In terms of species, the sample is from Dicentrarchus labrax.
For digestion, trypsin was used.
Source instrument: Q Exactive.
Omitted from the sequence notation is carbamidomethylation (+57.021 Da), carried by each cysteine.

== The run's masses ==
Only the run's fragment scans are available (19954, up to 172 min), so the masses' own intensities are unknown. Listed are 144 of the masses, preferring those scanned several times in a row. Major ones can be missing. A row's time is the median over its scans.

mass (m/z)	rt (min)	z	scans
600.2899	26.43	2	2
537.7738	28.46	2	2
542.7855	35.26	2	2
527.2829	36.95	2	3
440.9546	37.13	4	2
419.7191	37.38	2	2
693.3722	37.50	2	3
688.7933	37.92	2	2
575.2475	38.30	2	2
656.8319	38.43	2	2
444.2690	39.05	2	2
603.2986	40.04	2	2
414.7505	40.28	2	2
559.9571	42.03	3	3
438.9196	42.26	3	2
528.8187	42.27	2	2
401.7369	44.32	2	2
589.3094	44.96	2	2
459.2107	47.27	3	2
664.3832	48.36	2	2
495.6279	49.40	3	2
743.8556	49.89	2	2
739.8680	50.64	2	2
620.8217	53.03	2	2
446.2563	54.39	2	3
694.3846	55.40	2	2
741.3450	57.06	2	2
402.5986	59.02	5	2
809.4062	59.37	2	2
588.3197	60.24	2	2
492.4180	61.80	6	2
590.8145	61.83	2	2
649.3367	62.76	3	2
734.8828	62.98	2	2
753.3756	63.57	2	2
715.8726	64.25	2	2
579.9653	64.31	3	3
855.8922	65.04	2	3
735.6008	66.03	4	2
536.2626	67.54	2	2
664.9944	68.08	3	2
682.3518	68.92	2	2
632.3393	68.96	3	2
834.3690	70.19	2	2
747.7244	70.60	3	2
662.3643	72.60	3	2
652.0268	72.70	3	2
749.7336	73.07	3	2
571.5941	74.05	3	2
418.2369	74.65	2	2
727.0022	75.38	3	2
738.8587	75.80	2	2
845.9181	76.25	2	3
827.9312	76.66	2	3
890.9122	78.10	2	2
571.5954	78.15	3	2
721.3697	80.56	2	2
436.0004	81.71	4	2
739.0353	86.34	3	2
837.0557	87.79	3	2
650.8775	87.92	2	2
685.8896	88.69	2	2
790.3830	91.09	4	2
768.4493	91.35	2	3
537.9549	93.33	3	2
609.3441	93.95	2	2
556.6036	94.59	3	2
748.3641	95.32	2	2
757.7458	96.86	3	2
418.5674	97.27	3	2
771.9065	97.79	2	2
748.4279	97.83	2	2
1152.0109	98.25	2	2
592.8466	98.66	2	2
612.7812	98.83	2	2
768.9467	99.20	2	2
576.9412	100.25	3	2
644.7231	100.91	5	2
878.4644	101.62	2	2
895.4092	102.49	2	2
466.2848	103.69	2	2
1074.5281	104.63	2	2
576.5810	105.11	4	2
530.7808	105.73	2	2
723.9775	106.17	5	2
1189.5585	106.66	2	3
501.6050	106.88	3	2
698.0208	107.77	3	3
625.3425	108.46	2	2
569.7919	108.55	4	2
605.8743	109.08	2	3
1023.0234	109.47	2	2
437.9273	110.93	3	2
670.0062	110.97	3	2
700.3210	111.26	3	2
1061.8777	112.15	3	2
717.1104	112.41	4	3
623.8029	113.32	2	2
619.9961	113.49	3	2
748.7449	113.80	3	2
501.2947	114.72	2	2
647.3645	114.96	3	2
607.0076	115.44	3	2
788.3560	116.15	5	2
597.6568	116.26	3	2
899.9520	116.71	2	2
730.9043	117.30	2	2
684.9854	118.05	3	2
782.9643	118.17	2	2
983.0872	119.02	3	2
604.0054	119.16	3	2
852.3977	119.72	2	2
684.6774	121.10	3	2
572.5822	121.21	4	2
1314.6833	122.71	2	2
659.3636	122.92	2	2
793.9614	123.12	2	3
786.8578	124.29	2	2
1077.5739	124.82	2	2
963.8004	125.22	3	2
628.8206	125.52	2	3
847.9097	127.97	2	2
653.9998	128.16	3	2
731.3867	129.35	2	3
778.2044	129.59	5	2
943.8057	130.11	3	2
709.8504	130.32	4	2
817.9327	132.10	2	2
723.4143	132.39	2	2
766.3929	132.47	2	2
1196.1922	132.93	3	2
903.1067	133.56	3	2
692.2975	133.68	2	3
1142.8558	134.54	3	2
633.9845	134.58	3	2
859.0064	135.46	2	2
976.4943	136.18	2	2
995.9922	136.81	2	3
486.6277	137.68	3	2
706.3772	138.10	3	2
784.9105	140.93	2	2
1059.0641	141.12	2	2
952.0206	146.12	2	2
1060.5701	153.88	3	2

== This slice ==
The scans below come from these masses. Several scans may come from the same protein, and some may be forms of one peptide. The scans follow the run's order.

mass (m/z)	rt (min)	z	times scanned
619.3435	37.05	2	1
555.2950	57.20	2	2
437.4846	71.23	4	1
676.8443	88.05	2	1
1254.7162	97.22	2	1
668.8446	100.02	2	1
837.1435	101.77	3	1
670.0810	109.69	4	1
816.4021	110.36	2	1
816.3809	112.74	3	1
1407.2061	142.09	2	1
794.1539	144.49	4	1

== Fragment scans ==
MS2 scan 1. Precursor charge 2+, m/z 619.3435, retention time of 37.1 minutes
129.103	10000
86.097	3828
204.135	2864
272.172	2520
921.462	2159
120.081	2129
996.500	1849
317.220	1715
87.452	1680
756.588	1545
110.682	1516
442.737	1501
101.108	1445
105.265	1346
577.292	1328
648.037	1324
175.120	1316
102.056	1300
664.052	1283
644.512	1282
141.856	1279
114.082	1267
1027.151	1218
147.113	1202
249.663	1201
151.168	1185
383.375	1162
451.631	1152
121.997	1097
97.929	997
Annotation: 129.103 (y1-H2O+); 86.097 (imm. L/I); 204.135 (y2+); 921.462 (b9+); 120.081 (imm. F); 996.500 (y10+); 317.220 (y3+); 101.108 (a1+); 102.056 (imm. E); 147.113 (y1+)
Putative peptide: KLGFTGSTEIGK
Probability correct: 0.90

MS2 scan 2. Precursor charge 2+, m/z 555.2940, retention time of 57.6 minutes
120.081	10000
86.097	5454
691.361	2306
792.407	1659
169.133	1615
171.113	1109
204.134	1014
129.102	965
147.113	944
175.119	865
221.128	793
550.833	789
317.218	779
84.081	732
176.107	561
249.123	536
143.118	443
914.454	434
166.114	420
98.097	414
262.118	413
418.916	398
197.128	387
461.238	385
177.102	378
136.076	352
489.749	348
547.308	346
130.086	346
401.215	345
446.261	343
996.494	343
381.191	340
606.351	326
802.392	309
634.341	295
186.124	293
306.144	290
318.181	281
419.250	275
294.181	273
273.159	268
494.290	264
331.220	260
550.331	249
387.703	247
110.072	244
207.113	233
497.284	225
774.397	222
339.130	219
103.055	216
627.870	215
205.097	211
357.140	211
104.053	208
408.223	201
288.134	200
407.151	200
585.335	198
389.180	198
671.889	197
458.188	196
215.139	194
Against scan 1, the neutral mass is about 128.10 Da lighter. Recurring here: scan 1's y1+, y2+, y3+ and y10+.
Annotation: 120.081 (imm. F); 86.097 (imm. L/I); 691.361 (y7+); 792.407 (y8+); 171.113 (b2+); 204.134 (y2+); 129.102 (y1-H2O+); 147.113 (y1+); 221.128 (int. FT-CO); 317.218 (y3+); 84.081 (imm. K-NH3); 249.123 (int. FT); 143.118 (a2+); 461.238 (y9-H2O++); 177.102 (int. GF-CO); 489.749 (y10-H2O++); 547.308 (y5+); 130.086 (y1-NH3+); 401.215 (b4-H2O+); 446.261 (y4+); 996.494 (y10+); 634.341 (y6+); 186.124 (y2-H2O+); 306.144 (int. GFT); 318.181 (b3+); 387.703 (y8-H2O++); 774.397 (y8-H2O+); 205.097 (int. GF); 288.134 (int. GFT-H2O)
Putative peptide: LGFTGSTEIGK
Probability correct: 0.99

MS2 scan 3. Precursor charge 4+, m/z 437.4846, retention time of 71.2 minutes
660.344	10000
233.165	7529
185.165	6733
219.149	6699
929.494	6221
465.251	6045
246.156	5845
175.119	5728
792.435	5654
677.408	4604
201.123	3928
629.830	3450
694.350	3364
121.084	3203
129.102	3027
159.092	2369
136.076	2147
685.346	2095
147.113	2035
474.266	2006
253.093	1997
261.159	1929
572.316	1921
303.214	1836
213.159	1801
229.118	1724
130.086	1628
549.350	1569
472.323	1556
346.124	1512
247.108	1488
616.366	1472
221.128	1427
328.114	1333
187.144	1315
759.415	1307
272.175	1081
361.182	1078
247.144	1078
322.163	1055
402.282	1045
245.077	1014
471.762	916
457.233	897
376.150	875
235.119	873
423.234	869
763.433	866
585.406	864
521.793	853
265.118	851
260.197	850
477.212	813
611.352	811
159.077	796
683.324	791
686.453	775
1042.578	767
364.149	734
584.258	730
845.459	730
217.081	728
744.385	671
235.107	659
Annotation: 233.165 (a2+); 929.494 (y7+); 465.251 (y7++); 175.119 (y1+); 792.435 (y6+); 677.408 (y5+); 629.830 (y10++); 694.350 (y11++); 685.346 (y11-H2O++); 261.159 (b2+); 572.316 (y9++); 303.214 (y2+); 549.350 (y4+); 346.124 (int. EDT); 328.114 (int. EDT-H2O); 402.282 (y3+); 521.793 (y8++); 1042.578 (y8+)
Putative peptide: LFVEDTIHDQFVKR
Probability correct: 0.99

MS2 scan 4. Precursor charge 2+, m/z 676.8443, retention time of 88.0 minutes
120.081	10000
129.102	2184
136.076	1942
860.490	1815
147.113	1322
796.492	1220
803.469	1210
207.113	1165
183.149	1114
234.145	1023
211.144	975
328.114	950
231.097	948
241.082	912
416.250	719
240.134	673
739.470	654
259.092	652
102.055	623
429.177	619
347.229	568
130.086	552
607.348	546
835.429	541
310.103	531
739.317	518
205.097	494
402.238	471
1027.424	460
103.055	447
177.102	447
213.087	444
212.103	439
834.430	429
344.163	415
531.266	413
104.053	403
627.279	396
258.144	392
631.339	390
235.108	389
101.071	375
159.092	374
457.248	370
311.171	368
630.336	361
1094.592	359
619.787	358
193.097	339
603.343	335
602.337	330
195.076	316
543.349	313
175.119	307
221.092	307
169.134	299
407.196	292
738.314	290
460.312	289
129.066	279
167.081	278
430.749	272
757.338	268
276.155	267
Annotation: 120.081 (imm. F); 129.102 (y1-H2O+); 860.490 (y8+); 147.113 (y1+); 796.492 (y8-CH4SO+); 803.469 (y7+); 207.113 (int. SF-CO); 234.145 (y2+); 328.114 (b3-H2O+); 231.097 (a2+); 241.082 (b2-H2O+); 739.470 (y7-CH4SO+); 259.092 (b2+); 102.055 (a1+); 347.229 (y3+); 130.086 (y1-NH3+); 607.348 (y5+); 205.097 (int. FG); 402.238 (y7++); 177.102 (int. FG-CO); 344.163 (int. PVM(+15.99)); 104.053 (imm. M); 235.108 (int. SF); 457.248 (int. PVM(+15.99)I); 1094.592 (y10+); 543.349 (y5-CH4SO+); 460.312 (y4+); 430.749 (y8++)
Putative peptide: EESFGPVM(+15.99)IISK
Probability correct: 0.99

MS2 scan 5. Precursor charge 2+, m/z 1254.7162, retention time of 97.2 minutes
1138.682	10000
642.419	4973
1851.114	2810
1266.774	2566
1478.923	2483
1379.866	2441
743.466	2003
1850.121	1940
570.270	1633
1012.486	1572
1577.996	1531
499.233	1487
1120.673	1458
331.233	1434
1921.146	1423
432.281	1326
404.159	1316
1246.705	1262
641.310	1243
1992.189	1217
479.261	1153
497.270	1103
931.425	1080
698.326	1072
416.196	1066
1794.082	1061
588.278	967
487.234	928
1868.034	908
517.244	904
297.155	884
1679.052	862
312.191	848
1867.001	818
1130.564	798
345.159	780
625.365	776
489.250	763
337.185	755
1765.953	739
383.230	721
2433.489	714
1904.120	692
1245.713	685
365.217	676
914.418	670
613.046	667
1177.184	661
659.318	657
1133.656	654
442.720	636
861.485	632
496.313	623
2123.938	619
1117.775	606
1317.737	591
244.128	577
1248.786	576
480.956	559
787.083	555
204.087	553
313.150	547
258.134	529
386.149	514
Annotation: 1138.682 (y11+); 642.419 (y6+); 1851.114 (y18+ isotope); 1266.774 (y12+); 1478.923 (y14+); 1379.866 (y13+); 743.466 (y7+); 1850.121 (y18+); 570.270 (b6-H2O+); 1012.486 (b11-H2O+); 1577.996 (y15+); 499.233 (b5-H2O+); 1120.673 (y11-H2O+); 331.233 (y3+); 1921.146 (y19+); 432.281 (y4+); 404.159 (b4+); 641.310 (b7-H2O+); 1992.189 (y20+); 497.270 (int. PAQVT); 931.425 (b10+); 698.326 (b8-H2O+); 416.196 (int. AACL); 588.278 (b6+); 517.244 (b5+); 297.155 (int. PAQ); 1679.052 (y16+); 312.191 (int. TPL); 1867.001 (b19+); 345.159 (int. ACL); 489.250 (a5+); 1765.953 (b18+); 383.230 (int. PLTA); 1904.120 (y19-NH3+); 1245.713 (parent-H2O++); 659.318 (b7+); 496.313 (int. PLTAL); 244.128 (b3+); 386.149 (b4-H2O+)
Putative peptide: TAACLAAGNTVVLKPAQVTPLTALK
Probability correct: 0.99

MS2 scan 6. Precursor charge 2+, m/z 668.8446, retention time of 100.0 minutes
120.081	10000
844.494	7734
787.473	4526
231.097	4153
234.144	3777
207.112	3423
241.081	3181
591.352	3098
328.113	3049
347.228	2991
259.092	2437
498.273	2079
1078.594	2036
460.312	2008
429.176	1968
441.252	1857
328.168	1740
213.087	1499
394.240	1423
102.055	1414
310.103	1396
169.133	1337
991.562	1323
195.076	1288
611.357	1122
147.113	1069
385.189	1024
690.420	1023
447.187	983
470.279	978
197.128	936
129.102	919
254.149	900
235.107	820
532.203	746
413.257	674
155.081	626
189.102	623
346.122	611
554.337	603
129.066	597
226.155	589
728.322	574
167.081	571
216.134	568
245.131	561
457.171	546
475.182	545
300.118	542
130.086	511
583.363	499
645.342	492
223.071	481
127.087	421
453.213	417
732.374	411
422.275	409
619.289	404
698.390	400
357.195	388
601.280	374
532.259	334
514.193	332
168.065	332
Compared with scan 4, the neutral mass is about 16.00 Da lighter. Shared peaks include scan 4's b2+, y1+, y2+, y3+ and y4+. Shifted by that mass, divided by the ion's charge: that scan's y5+ to 591.352, y7+ to 787.473, y7++ to 394.240, y8+ to 844.494, y10+ to 1078.594.
Annotation: 120.081 (imm. F); 844.494 (y8+); 787.473 (y7+); 231.097 (a2+); 234.144 (y2+); 207.112 (int. SF-CO); 241.081 (b2-H2O+); 591.352 (y5+); 328.113 (b3-H2O+); 347.228 (y3+); 259.092 (b2+); 1078.594 (y10+); 460.312 (y4+); 441.252 (int. PVMI); 328.168 (int. PVM); 394.240 (y7++); 102.055 (a1+); 169.133 (int. PV-CO); 991.562 (y9+); 147.113 (y1+); 385.189 (int. GPVM); 690.420 (y6+); 197.128 (int. PV); 129.102 (y1-H2O+); 254.149 (int. GPV); 235.107 (int. SF); 532.203 (b5-H2O+); 155.081 (int. GP); 346.122 (b3+); 554.337 (int. PVMII); 728.322 (b7-H2O+); 216.134 (y2-H2O+); 245.131 (int. MI); 475.182 (b4-H2O+); 130.086 (y1-NH3+); 127.087 (int. GP-CO)
Putative peptide: EESFGPVMIISK
Probability correct: 0.99

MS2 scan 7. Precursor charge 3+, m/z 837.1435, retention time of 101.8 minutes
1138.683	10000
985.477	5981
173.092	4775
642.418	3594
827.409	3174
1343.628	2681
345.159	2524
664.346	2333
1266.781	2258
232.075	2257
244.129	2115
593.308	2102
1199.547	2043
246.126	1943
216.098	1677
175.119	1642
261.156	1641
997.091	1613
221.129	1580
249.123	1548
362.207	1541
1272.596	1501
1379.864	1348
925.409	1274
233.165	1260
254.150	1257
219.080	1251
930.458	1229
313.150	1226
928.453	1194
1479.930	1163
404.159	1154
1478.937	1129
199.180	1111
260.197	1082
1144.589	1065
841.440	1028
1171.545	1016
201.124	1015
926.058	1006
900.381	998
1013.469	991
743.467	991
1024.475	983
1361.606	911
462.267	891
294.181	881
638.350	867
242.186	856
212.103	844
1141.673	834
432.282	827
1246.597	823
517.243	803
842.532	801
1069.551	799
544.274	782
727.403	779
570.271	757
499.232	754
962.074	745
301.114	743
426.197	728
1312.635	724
Against scan 5, this peptide measures about 0.99 Da heavier. The peaks in common include scan 5's b5+, y4+, y6+, y7+, y11+, y12+, y13+ and y14+.
Annotation: 1138.683 (y11+); 173.092 (b2+); 642.418 (y6+); 345.159 (int. ACL); 1266.781 (y12+); 244.129 (b3+); 997.091 (y20++); 1379.864 (y13+); 1479.930 (y14+ isotope); 404.159 (b4+); 1478.937 (y14+); 260.197 (y2+); 926.058 (y18++); 1013.469 (b11-H2O+); 743.467 (y7+); 242.186 (y2-H2O+); 432.282 (y4+); 517.243 (b5+); 842.532 (y8+); 570.271 (b6-H2O+); 499.232 (b5-H2O+)
Putative peptide: TAACLAAGN(+0.98)TVVLKPAQVTPLTALK
Probability correct: 0.95

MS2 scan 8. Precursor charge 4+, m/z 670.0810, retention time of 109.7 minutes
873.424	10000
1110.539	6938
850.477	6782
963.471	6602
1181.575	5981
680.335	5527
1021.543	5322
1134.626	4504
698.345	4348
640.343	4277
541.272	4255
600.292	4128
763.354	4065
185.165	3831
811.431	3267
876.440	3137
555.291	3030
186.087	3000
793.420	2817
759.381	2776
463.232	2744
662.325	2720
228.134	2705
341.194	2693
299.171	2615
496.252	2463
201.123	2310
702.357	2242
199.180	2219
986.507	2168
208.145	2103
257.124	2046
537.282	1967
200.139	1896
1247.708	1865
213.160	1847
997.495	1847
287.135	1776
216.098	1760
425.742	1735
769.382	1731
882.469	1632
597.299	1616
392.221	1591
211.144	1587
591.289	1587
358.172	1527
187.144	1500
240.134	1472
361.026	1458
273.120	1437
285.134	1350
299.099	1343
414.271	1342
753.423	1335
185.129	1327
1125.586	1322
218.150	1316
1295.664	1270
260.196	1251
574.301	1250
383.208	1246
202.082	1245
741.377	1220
Annotation: 1110.539 (y9+); 963.471 (y8+); 1181.575 (y10+); 680.335 (b7-H2O+); 698.345 (b7+); 600.292 (y5+); 763.354 (y6+); 811.431 (b8+); 876.440 (y7+); 793.420 (b8-H2O+); 463.232 (y4+); 299.171 (int. ANL); 496.252 (b5+); 201.123 (b2+); 200.139 (y2-H2O+); 997.495 (b10+); 882.469 (b9+); 597.299 (b6+); 591.289 (y10++); 273.120 (int. NSA); 218.150 (y2+)
Putative peptide: LSSHATTLADNSANLAFSLYHNMAK
Probability correct: 0.99

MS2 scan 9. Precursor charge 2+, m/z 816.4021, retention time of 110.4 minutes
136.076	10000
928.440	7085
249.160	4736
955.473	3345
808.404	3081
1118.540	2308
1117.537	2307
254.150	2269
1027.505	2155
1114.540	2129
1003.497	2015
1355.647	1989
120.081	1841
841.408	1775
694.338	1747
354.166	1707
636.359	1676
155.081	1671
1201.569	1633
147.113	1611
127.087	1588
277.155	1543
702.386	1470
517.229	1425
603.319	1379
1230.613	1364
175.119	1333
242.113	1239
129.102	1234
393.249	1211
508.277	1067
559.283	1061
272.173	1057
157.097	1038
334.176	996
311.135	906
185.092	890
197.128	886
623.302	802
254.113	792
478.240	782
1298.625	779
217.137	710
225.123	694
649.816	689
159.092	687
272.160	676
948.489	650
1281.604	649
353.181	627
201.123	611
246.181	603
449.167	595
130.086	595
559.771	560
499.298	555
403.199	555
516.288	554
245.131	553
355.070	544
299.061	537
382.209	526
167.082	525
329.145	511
Annotation: 136.076 (imm. Y); 928.440 (y8+); 249.160 (a2+); 1027.505 (y9+); 1114.540 (y10+); 1355.647 (y13+); 120.081 (imm. F); 841.408 (y7+); 694.338 (y6+); 155.081 (int. GP); 1201.569 (y11+); 147.113 (y1+); 127.087 (int. GP-CO); 277.155 (b2+); 242.113 (int. GPS); 129.102 (y1-H2O+); 393.249 (y3+); 508.277 (y4+); 157.097 (int. PS-CO); 334.176 (b3+); 185.092 (int. PS); 623.302 (y5+); 1298.625 (y12+); 649.816 (y12++); 1281.604 (y12-NH3+); 246.181 (y2+); 449.167 (int. FADD); 130.086 (y1-NH3+); 167.082 (int. PS-H2O); 329.145 (int. GPSS)
Putative peptide: LYGPSSVSFADDFVK
Probability correct: 0.99

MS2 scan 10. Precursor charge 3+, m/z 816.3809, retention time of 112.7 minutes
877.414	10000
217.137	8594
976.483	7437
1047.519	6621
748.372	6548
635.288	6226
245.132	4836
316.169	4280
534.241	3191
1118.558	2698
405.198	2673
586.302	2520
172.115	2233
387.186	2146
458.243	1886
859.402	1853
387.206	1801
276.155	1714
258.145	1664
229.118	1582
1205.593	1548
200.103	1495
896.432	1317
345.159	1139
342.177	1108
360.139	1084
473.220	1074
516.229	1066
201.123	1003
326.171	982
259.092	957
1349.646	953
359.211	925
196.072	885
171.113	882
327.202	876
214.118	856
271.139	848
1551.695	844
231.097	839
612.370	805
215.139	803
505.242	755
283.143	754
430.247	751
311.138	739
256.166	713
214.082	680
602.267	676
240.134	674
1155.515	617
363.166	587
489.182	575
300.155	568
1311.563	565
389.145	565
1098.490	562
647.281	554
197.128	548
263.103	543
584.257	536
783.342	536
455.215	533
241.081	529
Annotation: 877.414 (y7+); 217.137 (a2+); 976.483 (y8+); 1047.519 (y9+); 748.372 (y6+); 635.288 (y5+); 245.132 (b2+); 316.169 (b3+); 534.241 (y4+); 1118.558 (y10+); 405.198 (y3+); 586.302 (b6+); 387.186 (y3-H2O+); 458.243 (b5+); 859.402 (y7-H2O+); 387.206 (b4+); 276.155 (y2+); 258.145 (y2-H2O+); 229.118 (int. VE); 1205.593 (y11+); 200.103 (int. AQ); 896.432 (b8+); 342.177 (int. AAAQ); 360.139 (int. TEE); 516.229 (y4-H2O+); 201.123 (int. VE-CO); 259.092 (int. EE); 1349.646 (y13+); 359.211 (a4+); 171.113 (int. AV); 327.202 (int. IAAA); 214.118 (int. AAA); 271.139 (int. AAQ); 1551.695 (y15+); 231.097 (int. TE); 215.139 (int. LT); 283.143 (int. YF-CO); 430.247 (a5+); 311.138 (int. YF); 256.166 (int. IAA); 1155.515 (b11+); 363.166 (int. AQY); 489.182 (int. TEEE); 300.155 (int. AVE); 1311.563 (b13-H2O+); 1098.490 (b10+); 197.128 (int. LT-H2O); 263.103 (int. FN(+0.98)); 241.081 (int. EE-H2O)
Putative peptide: MIAAAQYFN(+0.98)SGSSAAVELTEEEK
Probability correct: 0.95

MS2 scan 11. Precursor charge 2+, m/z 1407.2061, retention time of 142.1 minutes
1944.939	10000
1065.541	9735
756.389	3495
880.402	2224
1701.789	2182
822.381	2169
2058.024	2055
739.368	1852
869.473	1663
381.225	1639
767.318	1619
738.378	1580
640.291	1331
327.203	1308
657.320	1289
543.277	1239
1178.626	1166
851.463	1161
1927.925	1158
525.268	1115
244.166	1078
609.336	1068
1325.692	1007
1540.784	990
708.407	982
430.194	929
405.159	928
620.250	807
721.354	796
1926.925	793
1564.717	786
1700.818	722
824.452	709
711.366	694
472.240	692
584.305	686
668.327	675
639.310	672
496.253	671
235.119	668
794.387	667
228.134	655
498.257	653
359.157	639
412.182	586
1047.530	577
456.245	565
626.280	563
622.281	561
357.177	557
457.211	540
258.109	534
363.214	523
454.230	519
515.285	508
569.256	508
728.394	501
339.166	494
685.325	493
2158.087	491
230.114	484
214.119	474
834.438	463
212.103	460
Annotation: 1944.939 (y16+); 1065.541 (y9+); 756.389 (b8+); 2058.024 (y17+); 739.368 (b8-NH3+); 869.473 (b9+); 381.225 (y3+); 767.318 (int. PFCSQF); 738.378 (b8-H2O+); 640.291 (b7-NH3+); 327.203 (int. LNV); 657.320 (b7+); 543.277 (b6+); 1178.626 (y10+); 851.463 (b9-H2O+); 1927.925 (y16-NH3+); 525.268 (b6-H2O+); 244.166 (y2+); 609.336 (y5+); 1325.692 (y11+); 1540.784 (y13+); 708.407 (y6+); 430.194 (b5+); 405.159 (int. PFC); 620.250 (int. PFCSQ); 1926.925 (y16-H2O+); 1700.818 (y14+); 639.310 (b7-H2O+); 496.253 (y4+); 235.119 (int. HP); 228.134 (int. LN); 359.157 (int. TGAE); 412.182 (b5-H2O+); 1047.530 (y9-H2O+); 456.245 (int. ELNV); 357.177 (int. ELN); 457.211 (int. PMEV); 258.109 (int. GAE); 363.214 (y3-H2O+); 515.285 (a6+); 728.394 (a8+); 339.166 (int. ELN-H2O); 685.325 (int. PMEVID); 230.114 (b3+); 214.119 (int. NV); 212.103 (b3-H2O+)
Putative peptide: ATGAELNVLPFCSQFIPMEVIDHPK
Probability correct: 0.99

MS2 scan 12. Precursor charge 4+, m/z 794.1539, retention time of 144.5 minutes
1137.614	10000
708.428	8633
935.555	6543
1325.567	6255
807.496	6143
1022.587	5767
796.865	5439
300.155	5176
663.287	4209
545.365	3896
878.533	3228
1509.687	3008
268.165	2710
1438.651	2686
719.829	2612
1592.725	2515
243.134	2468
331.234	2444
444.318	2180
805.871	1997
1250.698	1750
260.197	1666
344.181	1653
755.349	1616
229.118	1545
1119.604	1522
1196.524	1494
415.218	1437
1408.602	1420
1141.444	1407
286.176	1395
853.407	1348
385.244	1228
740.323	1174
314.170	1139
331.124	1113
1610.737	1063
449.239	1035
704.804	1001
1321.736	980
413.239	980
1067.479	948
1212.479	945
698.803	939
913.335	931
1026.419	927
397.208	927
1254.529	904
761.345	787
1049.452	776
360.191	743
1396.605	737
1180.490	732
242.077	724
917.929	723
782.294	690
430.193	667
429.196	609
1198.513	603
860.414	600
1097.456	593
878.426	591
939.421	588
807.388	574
Annotation: 1137.614 (y11+); 708.428 (y6+); 935.555 (y9+); 1325.567 (b11+); 807.496 (y7+); 1022.587 (y10+); 796.865 (b14-H2O++); 300.155 (b3+); 663.287 (b11++); 545.365 (y5+); 878.533 (y8+); 1509.687 (b13+); 268.165 (int. LAT-H2O); 1438.651 (b12+); 719.829 (b12++); 1592.725 (b14-H2O+); 243.134 (int. EL); 331.234 (y3+); 444.318 (y4+); 805.871 (b14++); 1250.698 (y12+); 260.197 (y2+); 344.181 (int. TIE); 755.349 (b13++); 229.118 (int. DL); 1119.604 (y11-H2O+); 1196.524 (b10+); 415.218 (int. ELAT); 286.176 (int. LAT); 853.407 (b15-H2O++); 385.244 (a4+); 314.170 (int. ELA); 331.124 (int. DSGA); 1610.737 (b14+); 449.239 (int. YTLA); 1321.736 (y13+); 413.239 (b4+); 1067.479 (b9+); 917.929 (b16-H2O++); 429.196 (int. EAID); 939.421 (b8+)
Putative peptide: LADLMEEHQEELATIEAIDSGAVYTLALK
Probability correct: 0.99

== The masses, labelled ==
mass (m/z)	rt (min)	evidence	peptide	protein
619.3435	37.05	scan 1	KLGFTGSTEIGK	aldh1l1
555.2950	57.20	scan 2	LGFTGSTEIGK	aldh1l1
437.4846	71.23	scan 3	LFVEDTIHDQFVKR	aldh1l1
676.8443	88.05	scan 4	EESFGPVM(+15.99)IISK	aldh1l1
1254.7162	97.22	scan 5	TAACLAAGNTVVLKPAQVTPLTALK	aldh1l1
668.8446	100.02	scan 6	EESFGPVMIISK	aldh1l1
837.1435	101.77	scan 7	TAACLAAGN(+0.98)TVVLKPAQVTPLTALK	aldh1l1
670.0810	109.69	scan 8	LSSHATTLADNSANLAFSLYHNMAK	serpinh1b
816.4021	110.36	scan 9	LYGPSSVSFADDFVK	serpinh1b
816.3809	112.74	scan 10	MIAAAQYFN(+0.98)SGSSAAVELTEEEK	aldh1l1
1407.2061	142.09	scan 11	ATGAELNVLPFCSQFIPMEVIDHPK	aldh1l1
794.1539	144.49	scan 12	LADLMEEHQEELATIEAIDSGAVYTLALK	aldh1l1

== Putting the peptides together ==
- Scans 1, 2, 3, 4, 5, 6, 7, 10, 11 and 12: 8 peptides of 10-formyltetrahydrofolate dehydrogenase (aldh1l1, A0A8P4KKV0). These scans cover residues 75-99, 298-320, 491-519, 583-607, 644-655, 712-725 and 802-813 of its 901 residues.
- Scans 8 and 9: 2 peptides of Serpin H1 (serpinh1b, A0A8C4E9L8). These scans cover residues 23-47 and 121-135 of its 405 residues.